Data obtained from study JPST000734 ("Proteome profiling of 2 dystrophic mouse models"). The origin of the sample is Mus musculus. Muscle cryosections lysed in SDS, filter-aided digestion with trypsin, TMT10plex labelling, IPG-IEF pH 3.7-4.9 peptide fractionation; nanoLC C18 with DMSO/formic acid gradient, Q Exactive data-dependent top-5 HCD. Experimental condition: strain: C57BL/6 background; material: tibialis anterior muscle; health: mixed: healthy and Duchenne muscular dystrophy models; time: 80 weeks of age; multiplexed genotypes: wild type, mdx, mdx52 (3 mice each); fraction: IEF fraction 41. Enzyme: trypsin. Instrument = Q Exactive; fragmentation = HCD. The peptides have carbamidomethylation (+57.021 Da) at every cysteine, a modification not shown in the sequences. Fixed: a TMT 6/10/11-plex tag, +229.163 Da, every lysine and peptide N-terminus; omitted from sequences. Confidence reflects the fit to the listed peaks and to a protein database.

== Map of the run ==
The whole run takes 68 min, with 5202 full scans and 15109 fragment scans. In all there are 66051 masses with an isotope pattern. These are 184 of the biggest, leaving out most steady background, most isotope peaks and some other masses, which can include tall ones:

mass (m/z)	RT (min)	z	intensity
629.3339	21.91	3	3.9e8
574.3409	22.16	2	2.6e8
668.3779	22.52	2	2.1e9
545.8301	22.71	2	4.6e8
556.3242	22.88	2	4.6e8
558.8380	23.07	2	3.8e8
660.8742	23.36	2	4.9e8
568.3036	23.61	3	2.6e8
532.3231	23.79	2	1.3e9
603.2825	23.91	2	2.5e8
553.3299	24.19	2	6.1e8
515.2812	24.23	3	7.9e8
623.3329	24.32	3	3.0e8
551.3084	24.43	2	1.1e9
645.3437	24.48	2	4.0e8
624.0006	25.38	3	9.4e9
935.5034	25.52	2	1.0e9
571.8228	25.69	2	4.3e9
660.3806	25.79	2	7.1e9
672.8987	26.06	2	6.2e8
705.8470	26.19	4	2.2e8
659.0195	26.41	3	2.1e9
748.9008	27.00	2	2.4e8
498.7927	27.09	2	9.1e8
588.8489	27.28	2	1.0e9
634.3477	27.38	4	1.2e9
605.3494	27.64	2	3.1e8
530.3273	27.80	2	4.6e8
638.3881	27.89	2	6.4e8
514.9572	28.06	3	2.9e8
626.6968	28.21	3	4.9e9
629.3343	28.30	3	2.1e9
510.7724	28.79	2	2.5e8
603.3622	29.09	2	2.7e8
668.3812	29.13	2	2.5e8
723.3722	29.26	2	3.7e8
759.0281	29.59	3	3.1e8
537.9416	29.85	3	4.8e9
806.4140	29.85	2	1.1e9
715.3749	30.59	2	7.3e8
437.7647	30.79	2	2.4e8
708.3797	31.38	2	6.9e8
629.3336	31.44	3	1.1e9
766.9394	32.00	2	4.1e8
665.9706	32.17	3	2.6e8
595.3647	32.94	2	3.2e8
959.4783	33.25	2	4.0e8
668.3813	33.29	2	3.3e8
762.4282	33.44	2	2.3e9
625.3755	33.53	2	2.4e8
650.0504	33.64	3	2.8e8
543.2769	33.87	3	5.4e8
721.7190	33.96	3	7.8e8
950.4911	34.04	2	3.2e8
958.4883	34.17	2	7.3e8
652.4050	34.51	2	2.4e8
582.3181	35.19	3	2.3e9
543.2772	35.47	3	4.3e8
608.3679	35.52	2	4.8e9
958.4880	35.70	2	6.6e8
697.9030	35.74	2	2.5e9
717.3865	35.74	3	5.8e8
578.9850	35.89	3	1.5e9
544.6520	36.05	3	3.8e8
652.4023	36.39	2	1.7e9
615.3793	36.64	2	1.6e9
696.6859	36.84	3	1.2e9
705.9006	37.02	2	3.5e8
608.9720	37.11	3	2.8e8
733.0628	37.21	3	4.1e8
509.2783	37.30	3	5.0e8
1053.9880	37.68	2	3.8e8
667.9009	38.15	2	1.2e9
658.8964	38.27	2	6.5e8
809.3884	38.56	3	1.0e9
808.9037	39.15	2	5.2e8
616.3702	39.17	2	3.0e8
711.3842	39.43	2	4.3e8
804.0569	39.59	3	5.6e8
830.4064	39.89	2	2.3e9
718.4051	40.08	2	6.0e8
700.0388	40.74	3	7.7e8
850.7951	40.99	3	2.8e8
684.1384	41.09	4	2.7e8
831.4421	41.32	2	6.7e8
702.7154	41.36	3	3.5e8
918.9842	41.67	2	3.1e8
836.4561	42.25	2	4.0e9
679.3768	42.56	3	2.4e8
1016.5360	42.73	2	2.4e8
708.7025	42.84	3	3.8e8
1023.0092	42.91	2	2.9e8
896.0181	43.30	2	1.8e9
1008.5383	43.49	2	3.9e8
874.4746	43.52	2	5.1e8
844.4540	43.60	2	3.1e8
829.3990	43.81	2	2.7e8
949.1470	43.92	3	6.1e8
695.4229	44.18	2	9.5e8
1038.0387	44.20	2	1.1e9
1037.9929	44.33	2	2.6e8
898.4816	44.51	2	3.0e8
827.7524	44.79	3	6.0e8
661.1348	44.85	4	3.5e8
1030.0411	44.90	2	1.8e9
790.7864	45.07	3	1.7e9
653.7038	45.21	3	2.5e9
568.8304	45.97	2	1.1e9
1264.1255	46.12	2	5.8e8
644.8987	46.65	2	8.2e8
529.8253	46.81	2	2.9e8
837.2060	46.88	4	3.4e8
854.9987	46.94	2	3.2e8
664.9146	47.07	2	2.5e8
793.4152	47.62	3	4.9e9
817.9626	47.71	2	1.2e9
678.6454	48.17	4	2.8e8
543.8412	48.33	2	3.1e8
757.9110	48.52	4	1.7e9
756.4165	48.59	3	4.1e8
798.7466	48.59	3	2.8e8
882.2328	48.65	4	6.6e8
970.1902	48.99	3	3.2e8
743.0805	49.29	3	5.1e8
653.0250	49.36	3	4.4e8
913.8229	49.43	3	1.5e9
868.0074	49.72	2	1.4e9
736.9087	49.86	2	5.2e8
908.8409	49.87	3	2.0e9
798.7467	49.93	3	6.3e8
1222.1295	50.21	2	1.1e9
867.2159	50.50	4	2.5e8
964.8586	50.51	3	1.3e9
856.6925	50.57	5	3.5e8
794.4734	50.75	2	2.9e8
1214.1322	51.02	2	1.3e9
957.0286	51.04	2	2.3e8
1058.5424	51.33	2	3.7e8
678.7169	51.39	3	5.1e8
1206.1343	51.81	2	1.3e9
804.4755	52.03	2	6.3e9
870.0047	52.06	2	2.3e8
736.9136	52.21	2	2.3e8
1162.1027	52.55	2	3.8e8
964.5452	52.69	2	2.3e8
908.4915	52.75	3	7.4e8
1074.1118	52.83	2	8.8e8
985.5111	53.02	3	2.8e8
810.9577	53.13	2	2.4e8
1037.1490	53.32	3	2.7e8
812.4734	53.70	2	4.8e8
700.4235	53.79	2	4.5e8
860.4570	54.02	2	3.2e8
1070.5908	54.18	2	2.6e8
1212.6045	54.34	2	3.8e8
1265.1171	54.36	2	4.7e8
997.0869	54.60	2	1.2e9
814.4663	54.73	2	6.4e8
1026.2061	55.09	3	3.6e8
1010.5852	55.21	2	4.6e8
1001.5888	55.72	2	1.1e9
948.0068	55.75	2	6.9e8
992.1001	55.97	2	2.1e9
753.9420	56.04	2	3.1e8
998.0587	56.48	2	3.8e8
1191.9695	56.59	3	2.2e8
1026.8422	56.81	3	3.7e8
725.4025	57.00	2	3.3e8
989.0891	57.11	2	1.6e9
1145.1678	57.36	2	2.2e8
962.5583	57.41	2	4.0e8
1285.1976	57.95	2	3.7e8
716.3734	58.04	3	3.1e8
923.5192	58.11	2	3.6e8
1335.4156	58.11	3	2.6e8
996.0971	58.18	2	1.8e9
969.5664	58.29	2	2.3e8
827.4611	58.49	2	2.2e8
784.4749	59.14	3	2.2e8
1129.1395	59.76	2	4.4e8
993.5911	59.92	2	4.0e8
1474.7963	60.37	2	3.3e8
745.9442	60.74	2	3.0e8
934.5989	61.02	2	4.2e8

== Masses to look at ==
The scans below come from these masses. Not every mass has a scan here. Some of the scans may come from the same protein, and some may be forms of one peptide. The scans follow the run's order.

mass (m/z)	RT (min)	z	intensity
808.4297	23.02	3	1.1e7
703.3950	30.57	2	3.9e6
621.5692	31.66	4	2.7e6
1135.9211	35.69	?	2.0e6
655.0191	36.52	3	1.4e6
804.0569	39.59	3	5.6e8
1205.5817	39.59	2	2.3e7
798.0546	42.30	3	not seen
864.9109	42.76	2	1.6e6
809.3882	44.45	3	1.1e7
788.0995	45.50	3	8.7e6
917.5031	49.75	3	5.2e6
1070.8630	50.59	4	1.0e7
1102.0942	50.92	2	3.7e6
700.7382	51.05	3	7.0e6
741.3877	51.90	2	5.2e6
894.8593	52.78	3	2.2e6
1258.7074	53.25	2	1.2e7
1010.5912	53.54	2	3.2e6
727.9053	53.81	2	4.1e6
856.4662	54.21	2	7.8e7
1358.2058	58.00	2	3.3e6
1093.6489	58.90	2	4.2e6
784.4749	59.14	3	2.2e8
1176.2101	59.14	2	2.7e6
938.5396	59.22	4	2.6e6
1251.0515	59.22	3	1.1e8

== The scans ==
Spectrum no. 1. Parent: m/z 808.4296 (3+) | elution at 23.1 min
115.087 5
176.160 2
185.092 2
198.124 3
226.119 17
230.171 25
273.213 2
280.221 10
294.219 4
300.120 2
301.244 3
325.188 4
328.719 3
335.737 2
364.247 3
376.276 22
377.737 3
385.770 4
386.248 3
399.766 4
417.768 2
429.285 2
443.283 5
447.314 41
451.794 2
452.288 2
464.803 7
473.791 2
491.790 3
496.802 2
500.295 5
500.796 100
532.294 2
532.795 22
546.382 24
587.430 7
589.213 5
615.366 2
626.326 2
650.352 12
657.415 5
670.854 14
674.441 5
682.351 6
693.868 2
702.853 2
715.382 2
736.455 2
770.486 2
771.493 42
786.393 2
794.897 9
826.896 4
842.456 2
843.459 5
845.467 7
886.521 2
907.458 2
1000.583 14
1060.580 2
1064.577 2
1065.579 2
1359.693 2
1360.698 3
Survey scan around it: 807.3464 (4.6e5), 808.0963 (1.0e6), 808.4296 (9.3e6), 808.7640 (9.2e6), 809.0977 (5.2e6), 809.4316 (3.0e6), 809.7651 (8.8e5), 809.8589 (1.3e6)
What it could be:
* KM[Oxidation]GASDPSDSSDPQVAK | high, 99%
Peak labels: whole tag 230.17; b1^2 294.22; int SDP 300.12; int PQV 325.19; y1 376.28; y5-NH3^2 377.74; y5^2 386.25; y2 447.31; b6^2 532.80; y3 546.38; b1 587.43; int PSDSSD 589.21; y4-NH3 657.42; y4 674.44; b9^2 682.35; y5 771.49; b12^2 826.90; y6 886.52; b6-CH4SO 1000.58; y8 1060.58; b6 1064.58; b6 M+1 1065.58; y11 1359.69; y11 M+1 1360.70

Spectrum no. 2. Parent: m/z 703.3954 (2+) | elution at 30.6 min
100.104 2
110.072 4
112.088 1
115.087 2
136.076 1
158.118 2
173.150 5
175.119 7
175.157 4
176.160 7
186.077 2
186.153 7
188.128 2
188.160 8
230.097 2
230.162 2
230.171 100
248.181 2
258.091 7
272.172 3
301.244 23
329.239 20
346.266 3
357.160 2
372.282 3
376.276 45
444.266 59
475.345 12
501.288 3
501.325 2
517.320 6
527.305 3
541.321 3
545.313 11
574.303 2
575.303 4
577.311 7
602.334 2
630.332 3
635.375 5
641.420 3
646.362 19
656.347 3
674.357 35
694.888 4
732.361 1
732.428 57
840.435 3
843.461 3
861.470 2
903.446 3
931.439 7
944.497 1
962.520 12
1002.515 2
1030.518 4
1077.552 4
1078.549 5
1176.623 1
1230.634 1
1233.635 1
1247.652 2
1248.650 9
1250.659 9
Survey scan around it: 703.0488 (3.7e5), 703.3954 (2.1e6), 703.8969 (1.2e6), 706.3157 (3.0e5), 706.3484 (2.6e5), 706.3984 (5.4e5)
What it could be:
* VN[Deamidated]TEPCVK | high, 99%
Peak labels: int PC-CO 230.10; whole tag 230.17; int PC 258.09; a1 301.24; b1 329.24; int PCV 357.16; y1 376.28; b2 444.27; y2 475.35; a3 517.32; b3-H2O 527.31; b3 545.31; y3 635.38; a4 646.36; b4-H2O 656.35; b4 674.36; y4 732.43; y5-H2O 843.46; y5 861.47; a6 903.45; b6 931.44; y6 962.52; a7 1002.52; b7 1030.52; y7 1077.55; y7 M+1 1078.55

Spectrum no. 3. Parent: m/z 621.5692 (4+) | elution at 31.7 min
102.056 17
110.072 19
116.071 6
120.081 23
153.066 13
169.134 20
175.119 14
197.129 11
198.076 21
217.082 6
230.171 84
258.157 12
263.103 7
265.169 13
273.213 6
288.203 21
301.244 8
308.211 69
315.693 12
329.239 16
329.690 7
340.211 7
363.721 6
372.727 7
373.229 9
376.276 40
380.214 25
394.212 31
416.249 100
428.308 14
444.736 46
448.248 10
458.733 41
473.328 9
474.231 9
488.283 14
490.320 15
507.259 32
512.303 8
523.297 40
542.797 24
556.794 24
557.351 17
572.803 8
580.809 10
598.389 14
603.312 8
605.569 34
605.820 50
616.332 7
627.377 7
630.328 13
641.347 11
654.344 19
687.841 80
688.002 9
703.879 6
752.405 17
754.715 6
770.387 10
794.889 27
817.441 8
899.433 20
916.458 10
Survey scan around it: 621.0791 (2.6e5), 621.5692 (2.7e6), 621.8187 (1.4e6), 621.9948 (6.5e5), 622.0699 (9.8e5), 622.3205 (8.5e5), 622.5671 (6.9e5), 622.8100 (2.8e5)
What it could be:
* E[Methyl]REEEPVFDVDSEM[Oxidation]RK | fairly high, 90%
Peak labels: imm. E 102.06; imm. F 120.08; whole tag 230.17; b2^2 265.17; y3-CH4SO^2 308.21; b3^2 329.69; y3^2 340.21; b1 373.23; y1 376.28; b4^2 394.21; y5-CH4SO^2 416.25; y5^2 448.25; b5^2 458.73; b6^2 507.26; b2-NH3 512.30; b7^2 556.79; parent-CH4SO^4 605.57; parent-CH4SO^4 M+1 605.82; b8^2 630.33; b3-NH3 641.35; b9^2 687.84; b4-NH3 770.39; b11^2 794.89; b5-NH3 899.43; b5 916.46

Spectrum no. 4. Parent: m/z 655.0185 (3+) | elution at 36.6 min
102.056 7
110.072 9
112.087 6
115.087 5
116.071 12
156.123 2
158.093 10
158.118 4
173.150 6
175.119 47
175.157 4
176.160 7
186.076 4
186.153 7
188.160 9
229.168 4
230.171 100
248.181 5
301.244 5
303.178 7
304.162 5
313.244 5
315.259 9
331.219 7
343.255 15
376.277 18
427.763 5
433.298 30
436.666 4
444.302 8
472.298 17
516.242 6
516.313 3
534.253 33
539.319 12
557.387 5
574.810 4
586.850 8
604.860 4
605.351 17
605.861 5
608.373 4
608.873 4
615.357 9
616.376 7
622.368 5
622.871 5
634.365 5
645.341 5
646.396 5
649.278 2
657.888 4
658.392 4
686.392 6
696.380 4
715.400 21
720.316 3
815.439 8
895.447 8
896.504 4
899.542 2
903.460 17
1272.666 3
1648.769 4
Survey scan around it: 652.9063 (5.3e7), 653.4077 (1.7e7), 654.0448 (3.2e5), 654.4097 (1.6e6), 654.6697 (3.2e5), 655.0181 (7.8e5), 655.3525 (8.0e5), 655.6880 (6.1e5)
What it could be:
* LEE[Methyl]AEKAADE[Methyl]SER | medium, 80%
* LEE[Methyl]AEKAADESE[Methyl]R | very low, 5%
Positional isomers that this scan does not fully resolve.
Peak labels under the best match: imm. E 102.06; imm. R-NH3 112.09; y1-NH3 158.09; y1 175.12; whole tag 230.17; y2 304.16; a1 315.26; b1 343.26; a2 444.30; b2 472.30; y4-H2O 516.24; y4 534.25; y8^2 574.81; b6^2 586.85; b3 615.36; b7^2 622.37; b7^2 M+1 622.87; y5 649.28; b8^2 657.89; b8^2 M+1 658.39; b4 686.39; b9^2 715.40; y6 720.32; b5 815.44

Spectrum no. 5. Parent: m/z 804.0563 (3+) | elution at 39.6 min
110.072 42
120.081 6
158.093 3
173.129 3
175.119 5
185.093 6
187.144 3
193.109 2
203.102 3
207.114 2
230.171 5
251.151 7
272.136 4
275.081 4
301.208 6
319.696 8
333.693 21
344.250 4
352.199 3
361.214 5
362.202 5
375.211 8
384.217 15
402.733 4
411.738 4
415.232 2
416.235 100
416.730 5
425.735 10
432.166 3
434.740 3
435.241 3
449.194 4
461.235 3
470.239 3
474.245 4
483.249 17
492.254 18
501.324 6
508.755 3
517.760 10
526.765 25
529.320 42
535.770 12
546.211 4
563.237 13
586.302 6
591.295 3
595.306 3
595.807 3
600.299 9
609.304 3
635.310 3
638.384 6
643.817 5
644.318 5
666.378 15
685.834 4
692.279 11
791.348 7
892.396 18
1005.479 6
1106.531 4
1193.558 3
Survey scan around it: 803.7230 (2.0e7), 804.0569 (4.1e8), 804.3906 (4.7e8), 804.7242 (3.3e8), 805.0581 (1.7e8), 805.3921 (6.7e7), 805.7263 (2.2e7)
What it could be:
* ADIHTTDSFSTLTVENCNR | high, 99%
Peak labels: imm. H 110.07; imm. F 120.08; y1-NH3 158.09; y1 175.12; int TT-H2O 185.09; int TT 203.10; whole tag 230.17; int IH 251.15; y2-NH3 272.14; int NC 275.08; b1 301.21; b4^2 333.69; int IHT 352.20; b5-H2O^2 375.21; b5^2 384.22; b2 416.24; b6-H2O^2 425.74; y3-NH3 432.17; b6^2 434.74; y3 449.19; b7-H2O^2 483.25; b7^2 492.25; a3 501.32; b8-H2O^2 526.77; b3 529.32; b8^2 535.77; y4-NH3 546.21; y4 563.24; b9-H2O^2 600.30; b9^2 609.30; a4 638.38; b10-H2O^2 643.82; b10-H2O^2 M+1 644.32; b4 666.38; y5 692.28; y6 791.35; y7 892.40; y8 1005.48; y9 1106.53; y10 1193.56

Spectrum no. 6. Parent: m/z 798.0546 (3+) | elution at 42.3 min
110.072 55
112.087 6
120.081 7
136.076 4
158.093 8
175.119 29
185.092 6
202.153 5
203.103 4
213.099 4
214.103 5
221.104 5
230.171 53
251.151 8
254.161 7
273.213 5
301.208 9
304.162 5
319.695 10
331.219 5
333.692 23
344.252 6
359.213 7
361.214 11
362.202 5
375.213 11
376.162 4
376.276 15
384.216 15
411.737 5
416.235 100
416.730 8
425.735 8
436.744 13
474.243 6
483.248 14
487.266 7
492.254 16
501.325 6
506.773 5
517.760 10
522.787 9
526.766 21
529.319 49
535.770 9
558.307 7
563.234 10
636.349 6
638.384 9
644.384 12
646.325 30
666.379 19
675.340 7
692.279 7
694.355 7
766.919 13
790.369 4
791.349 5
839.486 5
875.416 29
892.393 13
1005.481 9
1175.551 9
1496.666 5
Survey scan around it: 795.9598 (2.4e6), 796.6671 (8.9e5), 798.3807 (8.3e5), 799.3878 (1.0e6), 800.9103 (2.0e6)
What it could be: unassigned

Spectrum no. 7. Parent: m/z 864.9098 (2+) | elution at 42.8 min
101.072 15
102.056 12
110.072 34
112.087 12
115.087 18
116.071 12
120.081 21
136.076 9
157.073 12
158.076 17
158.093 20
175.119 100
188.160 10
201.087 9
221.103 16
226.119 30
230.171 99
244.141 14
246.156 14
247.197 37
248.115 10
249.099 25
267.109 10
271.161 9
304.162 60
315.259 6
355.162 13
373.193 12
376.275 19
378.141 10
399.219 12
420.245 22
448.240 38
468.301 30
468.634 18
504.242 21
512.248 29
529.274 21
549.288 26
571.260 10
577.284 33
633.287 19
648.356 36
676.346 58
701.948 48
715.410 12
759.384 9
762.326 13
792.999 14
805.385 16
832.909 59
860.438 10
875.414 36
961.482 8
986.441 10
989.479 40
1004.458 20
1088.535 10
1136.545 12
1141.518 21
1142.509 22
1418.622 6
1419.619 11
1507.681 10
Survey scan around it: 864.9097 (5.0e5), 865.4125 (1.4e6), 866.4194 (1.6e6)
What it could be:
* W[Dioxidation]EVM[Oxidation]TEFPQER | fairly high, 90%
Peak labels: imm. Q 101.07; imm. E 102.06; imm. R-NH3 112.09; imm. F 120.08; y1-NH3 158.09; y1 175.12; whole tag 230.17; y2 304.16; int PQE 355.16; a1 420.25; b1 448.24; y4-NH3 512.25; y4 529.27; a2 549.29; b2 577.28; a3 648.36; b3 676.35; b4-CH4SO 759.38; y6 805.39; parent-CH4SO^2 832.91; b5-CH4SO 860.44; b6-CH4SO 989.48; y9-CH4SO 1088.54; b7-CH4SO 1136.55

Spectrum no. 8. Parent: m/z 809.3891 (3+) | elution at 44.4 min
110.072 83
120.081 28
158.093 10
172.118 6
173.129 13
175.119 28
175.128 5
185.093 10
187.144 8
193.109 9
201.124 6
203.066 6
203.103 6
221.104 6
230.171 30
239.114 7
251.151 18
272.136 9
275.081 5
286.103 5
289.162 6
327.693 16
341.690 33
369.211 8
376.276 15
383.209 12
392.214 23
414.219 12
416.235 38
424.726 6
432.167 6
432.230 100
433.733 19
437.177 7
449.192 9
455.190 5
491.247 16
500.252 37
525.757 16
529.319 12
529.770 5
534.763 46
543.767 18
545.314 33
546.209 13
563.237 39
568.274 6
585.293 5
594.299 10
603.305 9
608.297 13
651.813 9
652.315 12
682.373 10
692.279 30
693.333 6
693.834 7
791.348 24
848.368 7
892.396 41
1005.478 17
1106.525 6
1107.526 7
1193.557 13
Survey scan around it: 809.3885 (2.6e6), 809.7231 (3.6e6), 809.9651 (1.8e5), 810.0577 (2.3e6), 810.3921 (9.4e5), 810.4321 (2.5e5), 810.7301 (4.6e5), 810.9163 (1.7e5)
Relative to scan 5, this peptide measures about 16.00 Da heavier. Recurring here: scan 5's y3, y4, y5, y6, y7, y8, y9 and y10. Moved by the same mass, divided by the ion's charge: scan 5's b4 to 682.37, b4^2 to 341.69, b5^2 to 392.21, b7^2 to 500.25, b8^2 to 543.77.
What it could be:
* ADIH[Oxidation]TTDSFSTLTVENCNR | low, 60%
Peak labels: imm. H 110.07; imm. F 120.08; y1-NH3 158.09; int TV-CO 173.13; y1 175.12; int TT-H2O 185.09; int TV 201.12; int DS 203.07; int TT 203.10; whole tag 230.17; y2-NH3 272.14; int NC 275.08; y2 289.16; b4^2 341.69; b5-H2O^2 383.21; b5^2 392.21; b2 416.24; y3-NH3 432.17; b6-H2O^2 433.73; y3 449.19; b7-H2O^2 491.25; b7^2 500.25; b3 529.32; b8-H2O^2 534.76; b8^2 543.77; y4-NH3 546.21; y4 563.24; b9-H2O^2 608.30; b10-H2O^2 651.81; b10-H2O^2 M+1 652.32; b4 682.37; y5 692.28; y6 791.35; y7 892.40; y8 1005.48; y9 1106.53; y9 M+1 1107.53; y10 1193.56

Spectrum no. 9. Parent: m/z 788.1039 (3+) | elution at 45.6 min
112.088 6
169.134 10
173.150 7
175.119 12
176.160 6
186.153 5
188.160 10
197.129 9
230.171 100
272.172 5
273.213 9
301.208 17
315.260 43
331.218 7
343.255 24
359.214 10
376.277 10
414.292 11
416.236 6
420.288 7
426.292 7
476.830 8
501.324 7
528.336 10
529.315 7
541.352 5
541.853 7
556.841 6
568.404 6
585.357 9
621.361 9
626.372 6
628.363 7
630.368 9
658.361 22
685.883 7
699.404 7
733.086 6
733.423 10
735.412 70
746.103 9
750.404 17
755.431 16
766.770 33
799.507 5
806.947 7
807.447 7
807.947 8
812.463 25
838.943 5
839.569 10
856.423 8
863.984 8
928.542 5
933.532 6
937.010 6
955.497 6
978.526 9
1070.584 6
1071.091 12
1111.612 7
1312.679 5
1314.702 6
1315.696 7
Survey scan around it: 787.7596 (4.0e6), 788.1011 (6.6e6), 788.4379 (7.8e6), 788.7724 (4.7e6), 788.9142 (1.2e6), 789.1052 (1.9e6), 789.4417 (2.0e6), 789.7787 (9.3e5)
What it could be:
* IM[Oxidation]AEKEEEELLRPVTT | low, 60%
Peak labels: imm. R-NH3 112.09; whole tag 230.17; a1 315.26; b1 343.26; b2-CH4SO 426.29; b4-CH4SO 626.37; parent-CH4SO^3 766.77; y7 799.51; b10^2 838.94; y8 928.54; y14^2 937.01; y11 1315.70

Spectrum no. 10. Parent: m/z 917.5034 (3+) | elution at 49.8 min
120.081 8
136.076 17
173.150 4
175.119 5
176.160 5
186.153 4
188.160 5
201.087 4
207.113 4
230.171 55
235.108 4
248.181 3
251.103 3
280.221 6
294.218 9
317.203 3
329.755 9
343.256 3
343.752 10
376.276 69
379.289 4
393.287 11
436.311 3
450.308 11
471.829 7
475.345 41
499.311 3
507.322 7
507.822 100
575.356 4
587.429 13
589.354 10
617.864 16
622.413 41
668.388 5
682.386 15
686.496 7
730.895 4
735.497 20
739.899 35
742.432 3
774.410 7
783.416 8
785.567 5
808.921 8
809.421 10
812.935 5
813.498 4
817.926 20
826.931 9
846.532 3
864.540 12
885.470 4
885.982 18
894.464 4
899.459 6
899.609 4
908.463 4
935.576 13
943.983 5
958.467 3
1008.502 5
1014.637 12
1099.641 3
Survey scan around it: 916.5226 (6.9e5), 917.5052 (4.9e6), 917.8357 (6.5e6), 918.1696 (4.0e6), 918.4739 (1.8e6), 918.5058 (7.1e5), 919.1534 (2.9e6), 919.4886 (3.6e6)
What it could be:
* KVVNDYGEDSSYAELFVK | high, 99%
Peak labels: imm. F 120.08; imm. Y 136.08; int AE 201.09; int YA-CO 207.11; whole tag 230.17; int YA 235.11; int SY 251.10; b1^2 294.22; b2^2 343.75; y1 376.28; b3^2 393.29; b4^2 450.31; y2 475.35; b5-NH3^2 499.31; b5^2 507.82; b1 587.43; b6^2 589.35; b7^2 617.86; y3 622.41; b8^2 682.39; b2 686.50; b9-H2O^2 730.90; y4 735.50; b9^2 739.90; b10-H2O^2 774.41; b10^2 783.42; b3 785.57; b11-H2O^2 817.93; b11^2 826.93; y5-H2O 846.53; y5 864.54; b12-H2O^2 899.46; b4 899.61; b12^2 908.46; y6 935.58; b13^2 943.98; b14^2 1008.50; b5 1014.64

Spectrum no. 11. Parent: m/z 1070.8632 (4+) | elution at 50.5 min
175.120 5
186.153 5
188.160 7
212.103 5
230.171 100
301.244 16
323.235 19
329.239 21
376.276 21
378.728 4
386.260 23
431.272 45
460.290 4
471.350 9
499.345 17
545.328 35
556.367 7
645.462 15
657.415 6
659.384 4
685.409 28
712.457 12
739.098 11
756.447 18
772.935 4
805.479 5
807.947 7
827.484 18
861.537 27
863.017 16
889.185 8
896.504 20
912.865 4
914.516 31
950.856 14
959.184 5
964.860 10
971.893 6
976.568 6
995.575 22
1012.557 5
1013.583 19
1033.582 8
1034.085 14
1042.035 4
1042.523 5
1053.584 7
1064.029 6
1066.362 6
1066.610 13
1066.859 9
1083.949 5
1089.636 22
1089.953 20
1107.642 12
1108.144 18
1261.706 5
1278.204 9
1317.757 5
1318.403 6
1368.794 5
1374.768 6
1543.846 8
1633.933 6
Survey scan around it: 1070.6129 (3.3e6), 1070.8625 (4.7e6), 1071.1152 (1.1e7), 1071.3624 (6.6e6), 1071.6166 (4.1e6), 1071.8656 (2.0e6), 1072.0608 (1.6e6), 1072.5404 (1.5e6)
What it could be:
* VGLGEAASVPGTVKPEDKLEAPELDLDSELRK as its M+1 isotope | high, 99%
Peak labels: whole tag 230.17; a1 301.24; y3^2 323.24; b1 329.24; y1 376.28; b2 386.26; y5^2 431.27; a3 471.35; b3 499.35; y7^2 545.33; b4 556.37; y3 645.46; a5 657.42; y9^2 659.38; b5 685.41; int PGTVK 712.46; b6 756.45; y12^2 807.95; b7 827.48; y5 861.54; b14^2 863.02; b20^3 889.19; b8-H2O 896.50; b21^3 912.87; b8 914.52; y6 976.57; b9-H2O 995.58; b9 1013.58; b17^2 1033.58; b17^2 M+1 1034.09; parent-NH3^4 1066.36; parent-NH3^4 M+1 1066.61; parent-NH3^4 M+2 1066.86; y15^2 1107.64; y15^2 M+1 1108.14; y18^2 1278.20; y9 1317.76; b21^2 1368.79; y11 1543.85; y23^2 1633.93

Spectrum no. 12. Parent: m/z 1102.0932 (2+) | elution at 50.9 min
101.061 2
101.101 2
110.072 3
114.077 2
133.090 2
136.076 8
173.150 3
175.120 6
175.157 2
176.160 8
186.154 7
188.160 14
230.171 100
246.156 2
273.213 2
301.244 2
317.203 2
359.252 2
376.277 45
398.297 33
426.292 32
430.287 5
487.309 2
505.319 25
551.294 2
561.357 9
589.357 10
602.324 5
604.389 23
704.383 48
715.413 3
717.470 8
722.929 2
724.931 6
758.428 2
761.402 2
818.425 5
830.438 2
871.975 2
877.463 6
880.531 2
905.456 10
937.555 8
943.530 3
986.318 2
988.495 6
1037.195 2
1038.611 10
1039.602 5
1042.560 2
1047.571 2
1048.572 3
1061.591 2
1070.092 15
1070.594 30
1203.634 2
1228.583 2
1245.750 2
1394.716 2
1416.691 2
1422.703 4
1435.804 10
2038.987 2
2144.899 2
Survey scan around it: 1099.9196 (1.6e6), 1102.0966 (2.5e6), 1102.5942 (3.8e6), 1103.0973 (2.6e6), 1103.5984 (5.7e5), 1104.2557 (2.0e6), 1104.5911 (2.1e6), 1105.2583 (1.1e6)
What it could be:
* PVYDGGSM[Oxidation]ITGYIVEK | high, 99%
Peak labels: imm. Y 136.08; whole tag 230.17; y1-NH3 359.25; y1 376.28; a2 398.30; b2 426.29; y2-H2O 487.31; y2 505.32; a3 561.36; b3 589.36; y3 604.39; b4 704.38; y4 717.47; b5 761.40; b6 818.43; a7 877.46; y5 880.53; b7 905.46; y6 937.56; b8-CH4SO 988.50; y7 1038.61; parent-CH4SO^2 1070.09; parent-CH4SO^2 M+1 1070.59; y12-CH4SO 1435.80

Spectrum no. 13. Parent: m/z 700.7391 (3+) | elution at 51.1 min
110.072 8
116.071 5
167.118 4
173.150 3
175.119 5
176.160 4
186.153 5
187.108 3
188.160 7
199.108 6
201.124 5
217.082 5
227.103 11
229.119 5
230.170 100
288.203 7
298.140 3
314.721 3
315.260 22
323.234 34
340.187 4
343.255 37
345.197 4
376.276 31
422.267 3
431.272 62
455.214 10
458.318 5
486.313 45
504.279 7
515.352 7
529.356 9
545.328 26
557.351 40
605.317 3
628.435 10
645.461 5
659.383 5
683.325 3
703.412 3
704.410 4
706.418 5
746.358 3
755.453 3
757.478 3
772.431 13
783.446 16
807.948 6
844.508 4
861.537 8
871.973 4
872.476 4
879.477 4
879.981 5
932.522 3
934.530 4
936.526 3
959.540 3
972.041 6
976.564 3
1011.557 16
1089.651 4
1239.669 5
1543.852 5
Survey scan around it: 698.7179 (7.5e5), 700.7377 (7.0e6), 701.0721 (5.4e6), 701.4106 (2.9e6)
What it could be:
* LE[Methyl]APELDLDSELRK | fairly high, 90%
Peak labels: int PE-CO 199.11; int LD-CO 201.12; int SE 217.08; int PE 227.10; int LD 229.12; whole tag 230.17; int APE 298.14; y3-NH3^2 314.72; a1 315.26; y3^2 323.23; int PEL 340.19; b1 343.26; y1 376.28; y5-H2O^2 422.27; y5^2 431.27; int PELD 455.21; a2 458.32; b2 486.31; y2-NH3 515.35; a3 529.36; y7^2 545.33; b3 557.35; y3-NH3 628.44; y3 645.46; y9^2 659.38; int PELDLD 683.33; a5 755.45; y4-NH3 757.48; y11^2 772.43; b5 783.45; y12^2 807.95; y5-NH3 844.51; y5 861.54; y13^2 879.48; y13^2 M+1 879.98; y6-NH3 959.54; y6 976.56; b7 1011.56; y7 1089.65; b9 1239.67; y11 1543.85

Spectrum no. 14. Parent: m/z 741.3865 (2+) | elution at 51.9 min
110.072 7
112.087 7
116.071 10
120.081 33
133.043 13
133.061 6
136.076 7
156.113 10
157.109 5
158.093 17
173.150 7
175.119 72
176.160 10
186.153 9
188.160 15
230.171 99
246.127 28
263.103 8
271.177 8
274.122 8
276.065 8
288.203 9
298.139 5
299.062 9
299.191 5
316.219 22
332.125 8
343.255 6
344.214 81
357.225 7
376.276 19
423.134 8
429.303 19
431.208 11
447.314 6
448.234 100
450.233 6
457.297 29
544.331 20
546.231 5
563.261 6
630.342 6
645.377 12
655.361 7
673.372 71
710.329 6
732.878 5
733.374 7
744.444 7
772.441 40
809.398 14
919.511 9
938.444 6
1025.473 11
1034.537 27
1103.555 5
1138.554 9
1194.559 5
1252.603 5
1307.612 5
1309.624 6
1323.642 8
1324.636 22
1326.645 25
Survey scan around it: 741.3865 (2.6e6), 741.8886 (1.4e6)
What it could be:
* NLSEVFDCIR | high, 99%
Peak labels: imm. R-NH3 112.09; imm. F 120.08; imm. C(cam) 133.04; y1-H2O 157.11; y1-NH3 158.09; y1 175.12; whole tag 230.17; int CI-CO 246.13; int FD 263.10; y2-NH3 271.18; int CI 274.12; int DC 276.07; y2 288.20; a1 316.22; b1 344.21; int FDC 423.13; a2 429.30; y3-NH3 431.21; y3 448.23; b2 457.30; b3 544.33; y4-NH3 546.23; y4 563.26; a4 645.38; b4-H2O 655.36; b4 673.37; y5 710.33; parent-NH3^2 732.88; parent-NH3^2 M+1 733.37; a5 744.44; b5 772.44; y6 809.40; b6 919.51; y7 938.44; y8 1025.47; b7 1034.54; y9 1138.55; b8 1194.56

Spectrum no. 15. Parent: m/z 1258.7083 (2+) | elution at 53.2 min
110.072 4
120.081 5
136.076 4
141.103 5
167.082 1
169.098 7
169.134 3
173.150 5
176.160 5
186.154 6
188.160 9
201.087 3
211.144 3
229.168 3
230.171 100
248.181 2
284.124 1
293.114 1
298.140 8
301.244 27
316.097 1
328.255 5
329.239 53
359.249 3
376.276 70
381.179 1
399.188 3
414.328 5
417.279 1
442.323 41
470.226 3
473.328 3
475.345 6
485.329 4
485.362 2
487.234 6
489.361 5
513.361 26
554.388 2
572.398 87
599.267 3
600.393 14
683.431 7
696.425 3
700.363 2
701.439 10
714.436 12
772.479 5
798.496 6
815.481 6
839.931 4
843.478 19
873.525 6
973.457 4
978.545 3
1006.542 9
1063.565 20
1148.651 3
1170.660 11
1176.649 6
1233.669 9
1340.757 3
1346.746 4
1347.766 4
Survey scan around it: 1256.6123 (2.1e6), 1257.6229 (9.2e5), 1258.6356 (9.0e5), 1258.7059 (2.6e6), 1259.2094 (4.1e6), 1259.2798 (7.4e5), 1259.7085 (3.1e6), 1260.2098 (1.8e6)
What it could be:
* VLASNEYGIGLPAETAEPVK | high, 99%
Peak labels: imm. Y 136.08; int PA-CO 141.10; int PA 169.10; int AE 201.09; int LP 211.14; whole tag 230.17; int EY 293.11; int PAE 298.14; a1 301.24; b1 329.24; y1-NH3 359.25; y1 376.28; int PAET 399.19; a2 414.33; b2 442.32; int PAETA 470.23; y2 475.35; a3 485.36; b3 513.36; y3-H2O 554.39; y3 572.40; int PAETAE 599.27; b4 600.39; y4-H2O 683.43; b5-H2O 696.43; y4 701.44; b5 714.44; y5 772.48; a6 815.48; b6 843.48; y6 873.53; a7 978.55; b7 1006.54; b8 1063.57; a9 1148.65; y9 1170.66; b9 1176.65; b10 1233.67; y11 1340.76; b11 1346.75

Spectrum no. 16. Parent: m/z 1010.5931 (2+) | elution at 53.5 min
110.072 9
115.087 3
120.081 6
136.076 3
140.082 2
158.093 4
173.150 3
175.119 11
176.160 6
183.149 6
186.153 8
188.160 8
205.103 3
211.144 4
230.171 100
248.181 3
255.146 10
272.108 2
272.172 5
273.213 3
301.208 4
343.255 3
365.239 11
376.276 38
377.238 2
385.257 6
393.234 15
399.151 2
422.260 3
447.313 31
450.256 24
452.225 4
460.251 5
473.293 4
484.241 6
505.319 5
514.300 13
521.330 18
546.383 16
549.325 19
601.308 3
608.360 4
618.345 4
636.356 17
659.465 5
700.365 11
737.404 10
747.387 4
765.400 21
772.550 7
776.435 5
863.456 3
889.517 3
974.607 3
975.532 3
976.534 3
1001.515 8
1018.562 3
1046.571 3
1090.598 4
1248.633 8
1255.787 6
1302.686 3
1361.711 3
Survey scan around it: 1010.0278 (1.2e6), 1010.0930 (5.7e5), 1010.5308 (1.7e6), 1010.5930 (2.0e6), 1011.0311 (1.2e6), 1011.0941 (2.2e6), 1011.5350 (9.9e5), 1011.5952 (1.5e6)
What it could be:
* YGVSEPLASN[Deamidated]IIVAK | high, 98%
Peak labels: imm. Y 136.08; int PL-CO 183.15; int PL 211.14; whole tag 230.17; a1 365.24; y1 376.28; b1 393.23; a2 422.26; y2 447.31; b2 450.26; int PLASN[Deamidated] 484.24; a3 521.33; y3 546.38; b3 549.33; a4 608.36; b4-H2O 618.35; b4 636.36; y4 659.47; a5 737.40; b5-H2O 747.39; b5 765.40; y5 772.55; y7 974.61; b7 975.53; b7 M+1 976.53; b8 1046.57; b10 1248.63; y10 1255.79; b11 1361.71

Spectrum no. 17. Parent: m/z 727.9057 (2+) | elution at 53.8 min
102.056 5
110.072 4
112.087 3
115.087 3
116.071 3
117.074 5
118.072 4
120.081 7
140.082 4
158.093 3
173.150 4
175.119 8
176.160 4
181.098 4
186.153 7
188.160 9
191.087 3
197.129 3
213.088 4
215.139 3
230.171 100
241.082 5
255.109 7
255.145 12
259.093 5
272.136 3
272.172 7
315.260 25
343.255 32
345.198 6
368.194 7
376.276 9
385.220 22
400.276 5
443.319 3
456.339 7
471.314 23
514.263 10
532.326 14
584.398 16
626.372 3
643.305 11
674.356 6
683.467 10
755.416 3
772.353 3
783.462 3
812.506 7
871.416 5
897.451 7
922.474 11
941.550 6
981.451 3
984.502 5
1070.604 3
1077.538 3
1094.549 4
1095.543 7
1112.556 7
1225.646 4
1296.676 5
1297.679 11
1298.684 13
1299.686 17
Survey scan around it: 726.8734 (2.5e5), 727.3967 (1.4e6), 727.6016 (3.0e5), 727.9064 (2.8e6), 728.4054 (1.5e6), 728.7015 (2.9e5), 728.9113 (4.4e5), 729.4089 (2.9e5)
What it could be:
* IQLVEEELD[Dehydrated]R | fairly high, 90%
Peak labels: imm. E 102.06; imm. R-NH3 112.09; y1-NH3 158.09; y1 175.12; whole tag 230.17; int EE-H2O 241.08; y2-NH3 255.11; int EE 259.09; y2 272.14; a1 315.26; b1 343.26; y3-NH3 368.19; y3 385.22; a2 443.32; b2 471.31; y4 514.26; b3 584.40; y5 643.31; b4 683.47; y6 772.35; b5 812.51; y7 871.42; b6 941.55; y8 984.50; b7 1070.60; y9-H2O 1094.55; y9-NH3 1095.54; y9 1112.56

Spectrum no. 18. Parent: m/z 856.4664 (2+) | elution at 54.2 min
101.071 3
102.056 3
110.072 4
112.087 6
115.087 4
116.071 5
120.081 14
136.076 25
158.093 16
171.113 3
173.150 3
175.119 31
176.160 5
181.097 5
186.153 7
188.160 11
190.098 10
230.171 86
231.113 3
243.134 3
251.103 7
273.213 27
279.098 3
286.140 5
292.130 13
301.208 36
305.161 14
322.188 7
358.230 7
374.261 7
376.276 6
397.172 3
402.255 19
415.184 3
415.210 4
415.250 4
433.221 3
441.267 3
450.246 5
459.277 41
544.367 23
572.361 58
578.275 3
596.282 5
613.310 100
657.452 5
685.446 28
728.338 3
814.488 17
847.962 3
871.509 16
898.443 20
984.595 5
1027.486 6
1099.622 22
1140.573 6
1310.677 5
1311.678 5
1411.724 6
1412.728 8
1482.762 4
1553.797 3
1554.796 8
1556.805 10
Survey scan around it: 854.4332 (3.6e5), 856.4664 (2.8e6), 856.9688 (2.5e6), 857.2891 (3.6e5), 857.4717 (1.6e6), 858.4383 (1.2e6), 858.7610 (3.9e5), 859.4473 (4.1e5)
What it could be:
* ATGLIEGLDYQFR | high, 99%
Peak labels: imm. Q 101.07; imm. E 102.06; imm. R-NH3 112.09; imm. F 120.08; imm. Y 136.08; y1-NH3 158.09; int GL 171.11; y1 175.12; whole tag 230.17; int IE 243.13; int DY-CO 251.10; a1 273.21; int DY 279.10; int GLD 286.14; int YQ 292.13; b1 301.21; y2-NH3 305.16; y2 322.19; a2 374.26; b2 402.26; int EGLD 415.18; y3-NH3 433.22; b3-H2O 441.27; y3 450.25; b3 459.28; a4 544.37; b4 572.36; y4-NH3 596.28; y4 613.31; a5 657.45; b5 685.45; y5 728.34; b6 814.49; b7 871.51; y7 898.44; b8 984.60; y8 1027.49; b9 1099.62; y9 1140.57; y11 1310.68; y11 M+1 1311.68; y12 1411.72; y12 M+1 1412.73

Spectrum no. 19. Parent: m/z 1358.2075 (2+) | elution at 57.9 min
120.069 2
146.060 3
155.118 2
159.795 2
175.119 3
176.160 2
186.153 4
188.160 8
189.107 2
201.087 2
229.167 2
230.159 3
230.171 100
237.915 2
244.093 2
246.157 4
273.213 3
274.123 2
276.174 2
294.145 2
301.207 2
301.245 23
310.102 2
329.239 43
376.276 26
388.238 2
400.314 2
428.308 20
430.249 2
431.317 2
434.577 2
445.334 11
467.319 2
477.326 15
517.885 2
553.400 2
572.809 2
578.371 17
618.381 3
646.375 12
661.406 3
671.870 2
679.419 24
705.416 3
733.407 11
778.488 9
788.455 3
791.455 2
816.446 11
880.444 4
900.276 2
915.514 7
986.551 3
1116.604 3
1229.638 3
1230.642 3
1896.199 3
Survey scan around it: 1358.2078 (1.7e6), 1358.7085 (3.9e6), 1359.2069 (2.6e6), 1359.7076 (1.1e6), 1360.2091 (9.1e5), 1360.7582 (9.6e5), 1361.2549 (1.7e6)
What it could be:
* VVW[Dioxidation]SM[Oxidation]VAENLEECIVTTTK | fairly high, 90%
Peak labels: int AE 201.09; whole tag 230.17; int EN 244.09; int CI 274.12; a1 301.25; b1 329.24; y1 376.28; a2 400.31; b2 428.31; y2 477.33; y3 578.37; a3 618.38; b3 646.38; y4-H2O 661.41; y4 679.42; a4 705.42; b4 733.41; y5 778.49; b5-CH4SO 816.45; b5 880.44; b6-CH4SO 915.51; b7-CH4SO 986.55; b9-CH4SO 1229.64; b9-CH4SO M+1 1230.64

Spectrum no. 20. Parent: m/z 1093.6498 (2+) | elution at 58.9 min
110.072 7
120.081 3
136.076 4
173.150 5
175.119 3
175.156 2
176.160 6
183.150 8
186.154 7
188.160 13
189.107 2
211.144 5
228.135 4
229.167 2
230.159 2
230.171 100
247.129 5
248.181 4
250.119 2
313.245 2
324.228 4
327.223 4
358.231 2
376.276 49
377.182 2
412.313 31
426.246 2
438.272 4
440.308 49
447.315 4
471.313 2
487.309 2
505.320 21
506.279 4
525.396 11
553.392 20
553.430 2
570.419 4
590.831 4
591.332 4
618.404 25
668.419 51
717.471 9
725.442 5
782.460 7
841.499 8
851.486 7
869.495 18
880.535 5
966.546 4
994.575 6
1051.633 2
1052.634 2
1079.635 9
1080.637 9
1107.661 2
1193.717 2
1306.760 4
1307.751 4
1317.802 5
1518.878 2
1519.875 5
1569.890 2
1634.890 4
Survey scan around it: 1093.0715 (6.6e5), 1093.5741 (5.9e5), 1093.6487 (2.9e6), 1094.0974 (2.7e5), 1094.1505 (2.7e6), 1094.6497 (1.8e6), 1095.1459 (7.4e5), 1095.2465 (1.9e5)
What it could be:
* PLIDGGSPIINYVIEK | high, 99%
Peak labels: imm. Y 136.08; int PI-CO 183.15; int PI 211.14; int IN 228.14; whole tag 230.17; int PII 324.23; b1 327.22; y1 376.28; int NYV 377.18; a2 412.31; int PIIN 438.27; b2 440.31; y2-H2O 487.31; y2 505.32; a3 525.40; b3 553.39; y3 618.40; b4 668.42; y4 717.47; b5 725.44; b6 782.46; a7 841.50; b7-H2O 851.49; b7 869.50; y5 880.54; b8 966.55; y6 994.58; a9 1051.63; a9 M+1 1052.63; b9 1079.64; b9 M+1 1080.64; y7 1107.66; b11 1306.76; y9 1317.80; y12 1518.88

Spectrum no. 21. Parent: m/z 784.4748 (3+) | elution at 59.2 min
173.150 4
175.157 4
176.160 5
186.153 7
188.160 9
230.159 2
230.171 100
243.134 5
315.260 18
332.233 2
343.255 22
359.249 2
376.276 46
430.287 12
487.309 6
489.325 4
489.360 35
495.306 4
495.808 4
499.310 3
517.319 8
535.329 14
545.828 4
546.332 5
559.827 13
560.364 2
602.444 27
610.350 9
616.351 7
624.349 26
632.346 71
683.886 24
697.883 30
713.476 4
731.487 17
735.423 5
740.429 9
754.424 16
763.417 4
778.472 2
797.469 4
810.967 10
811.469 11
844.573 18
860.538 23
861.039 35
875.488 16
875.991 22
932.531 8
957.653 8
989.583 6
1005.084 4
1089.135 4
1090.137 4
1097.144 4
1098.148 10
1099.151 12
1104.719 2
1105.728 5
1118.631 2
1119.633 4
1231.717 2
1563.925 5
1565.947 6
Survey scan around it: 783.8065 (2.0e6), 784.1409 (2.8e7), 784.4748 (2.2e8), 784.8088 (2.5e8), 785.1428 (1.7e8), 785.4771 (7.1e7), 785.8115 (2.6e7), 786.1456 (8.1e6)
What it could be:
* LSSN[Deamidated]KEEFILEILK | high, 99%
Peak labels: whole tag 230.17; int LE 243.13; a1 315.26; b1 343.26; y1-NH3 359.25; y1 376.28; b2 430.29; int KE 487.31; a3 489.33; y2 489.36; b5^2 495.31; b5^2 M+1 495.81; b3-H2O 499.31; b3 517.32; b6^2 559.83; y3 602.44; int KEE 616.35; b7^2 624.35; b4 632.35; b8^2 697.88; y4-H2O 713.48; y4 731.49; b9^2 754.42; int KEEF 763.42; parent-H2O^3 778.47; b10^2 810.97; b10^2 M+1 811.47; y5 844.57; y10^2 860.54; y10^2 M+1 861.04; b11^2 875.49; b11^2 M+1 875.99; y6 957.65; y13^2 1005.08; y7 1104.72

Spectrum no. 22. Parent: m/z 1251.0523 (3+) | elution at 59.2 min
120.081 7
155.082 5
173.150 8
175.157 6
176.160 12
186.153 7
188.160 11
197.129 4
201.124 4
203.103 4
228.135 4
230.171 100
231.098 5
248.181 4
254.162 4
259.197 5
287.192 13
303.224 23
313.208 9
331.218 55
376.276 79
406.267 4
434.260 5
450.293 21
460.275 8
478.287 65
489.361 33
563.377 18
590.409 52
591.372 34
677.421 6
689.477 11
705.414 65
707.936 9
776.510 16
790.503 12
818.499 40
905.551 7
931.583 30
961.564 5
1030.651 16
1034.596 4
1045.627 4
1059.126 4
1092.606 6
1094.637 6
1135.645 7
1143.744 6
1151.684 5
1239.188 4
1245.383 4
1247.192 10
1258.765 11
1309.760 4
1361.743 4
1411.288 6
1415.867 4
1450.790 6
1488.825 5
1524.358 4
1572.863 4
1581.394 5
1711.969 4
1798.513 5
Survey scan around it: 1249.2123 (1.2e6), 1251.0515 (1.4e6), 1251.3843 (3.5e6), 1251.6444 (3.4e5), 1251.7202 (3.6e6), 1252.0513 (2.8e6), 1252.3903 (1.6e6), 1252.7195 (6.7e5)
What it could be:
* TFINIIVLDRPGPPTGPVAISDITEESVTLK | high, 99%
Peak labels: imm. F 120.08; int PG 155.08; int PV 197.13; int IS 201.12; int TE-CO 203.10; int IN 228.14; whole tag 230.17; int TE 231.10; int RP 254.16; y3-NH3^2 287.19; a1 303.22; b1 331.22; y1 376.28; a2 450.29; b2-H2O 460.28; b2 478.29; y2 489.36; a3 563.38; y3 590.41; b3 591.37; a4 677.42; y4 689.48; b4 705.41; b10^2 707.94; y5 776.51; a5 790.50; b5 818.50; y6 905.55; b6 931.58; b7 1030.65; y7 1034.60; b18^2 1059.13; b19^2 1094.64; y8 1135.65; b8 1143.74; parent-NH3^3 1245.38; y22^2 1247.19; b9 1258.77; y11 1450.79; b28-NH3^2 1572.86

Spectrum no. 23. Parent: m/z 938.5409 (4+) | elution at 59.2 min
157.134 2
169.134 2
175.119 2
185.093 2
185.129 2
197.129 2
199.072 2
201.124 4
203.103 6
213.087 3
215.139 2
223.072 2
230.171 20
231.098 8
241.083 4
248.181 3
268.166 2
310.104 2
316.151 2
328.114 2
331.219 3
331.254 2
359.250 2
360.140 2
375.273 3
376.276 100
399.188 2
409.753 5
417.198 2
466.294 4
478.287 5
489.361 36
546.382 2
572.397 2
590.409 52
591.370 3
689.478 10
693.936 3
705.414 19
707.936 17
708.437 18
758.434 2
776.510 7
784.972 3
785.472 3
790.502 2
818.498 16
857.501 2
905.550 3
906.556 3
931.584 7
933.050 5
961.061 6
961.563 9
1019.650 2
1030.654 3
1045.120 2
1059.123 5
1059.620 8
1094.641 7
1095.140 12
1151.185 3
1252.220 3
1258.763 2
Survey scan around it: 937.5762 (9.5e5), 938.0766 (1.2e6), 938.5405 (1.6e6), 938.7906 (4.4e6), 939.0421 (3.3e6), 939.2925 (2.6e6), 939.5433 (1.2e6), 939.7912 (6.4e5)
The same neutral mass as scan 22, in a different charge state and at about the same time. The peaks in common include scan 22's b18^2, b19^2, y1, y2, y3, y4, y5 and y6.
What it could be:
* TFINIIVLDRPGPPTGPVAISDITEESVTLK | high, 99%
Peak labels: int AI-CO 157.13; int PV-CO 169.13; int AI 185.13; int PV 197.13; int IS 201.12; int TE-CO 203.10; int TE-H2O 213.09; int IT 215.14; whole tag 230.17; int TE 231.10; int PVA 268.17; int ISD 316.15; b1 331.22; y1-NH3 359.25; int TEE 360.14; y1 376.28; int SDIT 417.20; b2 478.29; y2 489.36; y3-H2O 572.40; y3 590.41; b3 591.37; y4 689.48; b4 705.41; b10^2 707.94; b10^2 M+1 708.44; y5 776.51; b12^2 784.97; b12^2 M+1 785.47; a5 790.50; b5 818.50; y6 905.55; y6 M+1 906.56; b6 931.58; b16^2 961.06; b16^2 M+1 961.56; b7 1030.65; b18^2 1059.12; b18^2 M+1 1059.62; b19^2 1094.64; b19^2 M+1 1095.14; b20^2 1151.19; b22^2 1252.22; b9 1258.76

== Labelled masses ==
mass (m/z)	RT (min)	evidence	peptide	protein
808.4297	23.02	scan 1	KM[Oxidation]GASDPSDSSDPQVAK	Ttn
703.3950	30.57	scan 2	VN[Deamidated]TEPCVK	Ttn
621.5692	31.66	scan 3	E[Methyl]REEEPVFDVDSEM[Oxidation]RK	Ttn
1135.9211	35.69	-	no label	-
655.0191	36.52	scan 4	LEE[Methyl]AEKAADE[Methyl]SER (site uncertain)	Tpm2 (or a close relative)
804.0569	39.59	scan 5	ADIHTTDSFSTLTVENCNR	Ttn
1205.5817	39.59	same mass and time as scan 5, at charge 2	ADIHTTDSFSTLTVENCNR	Ttn
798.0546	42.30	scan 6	no label	-
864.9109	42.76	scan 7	W[Dioxidation]EVM[Oxidation]TEFPQER	Klhl41
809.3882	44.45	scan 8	ADIH[Oxidation]TTDSFSTLTVENCNR (uncertain)	Ttn, if the peptide is right
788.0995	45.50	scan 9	IM[Oxidation]AEKEEEELLRPVTT (uncertain)	Ttn, if the peptide is right
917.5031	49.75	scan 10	KVVNDYGEDSSYAELFVK	Ttn
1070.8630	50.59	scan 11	VGLGEAASVPGTVKPEDKLEAPELDLDSELRK as its M+1 isotope	Ttn
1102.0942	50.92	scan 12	PVYDGGSM[Oxidation]ITGYIVEK	Ttn
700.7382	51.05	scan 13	LE[Methyl]APELDLDSELRK	Ttn
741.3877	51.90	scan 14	NLSEVFDCIR	Klhl41
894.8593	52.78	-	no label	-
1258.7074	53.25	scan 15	VLASNEYGIGLPAETAEPVK	Ttn
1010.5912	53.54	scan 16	YGVSEPLASN[Deamidated]IIVAK	Ttn
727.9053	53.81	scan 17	IQLVEEELD[Dehydrated]R	Tpm2 (or a close relative)
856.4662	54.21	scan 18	ATGLIEGLDYQFR	Ttn
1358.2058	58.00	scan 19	VVW[Dioxidation]SM[Oxidation]VAENLEECIVTTTK	Ttn
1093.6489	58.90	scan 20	PLIDGGSPIINYVIEK	Ttn
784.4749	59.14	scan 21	LSSN[Deamidated]KEEFILEILK	Ttn
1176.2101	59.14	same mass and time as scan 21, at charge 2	LSSN[Deamidated]KEEFILEILK	Ttn
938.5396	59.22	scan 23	TFINIIVLDRPGPPTGPVAISDITEESVTLK	Ttn
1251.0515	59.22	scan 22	TFINIIVLDRPGPPTGPVAISDITEESVTLK	Ttn

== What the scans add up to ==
- Scans 1, 2, 3, 5, 10, 11, 12, 13, 15, 16, 18, 19, 20, 21, 22 and 23: 15 peptides of Titin (Ttn, A2ASS6). These scans cover residues 25333-25348, 25790-25821, 27061-27080, 27951-27983, 28349-28379, 28800-28818, 29178-29193, 29526-29540, 29607-29619, 30092-30099, 30191-30209, 33431-33448 and 34689-34702 of its 35213 residues. Scans 8 and 9 may belong here too.
- Scans 4 and 17: 2 peptides of Tropomyosin beta chain (Tpm2, P58774). These scans cover residues 92-101 and 113-125 of its 284 residues. Each could also come from a close relative.
- Scans 7 and 14: 2 peptides of Kelch-like protein 41 (Klhl41, A2AUC9). These scans cover residues 214-223 and 522-532 of its 606 residues.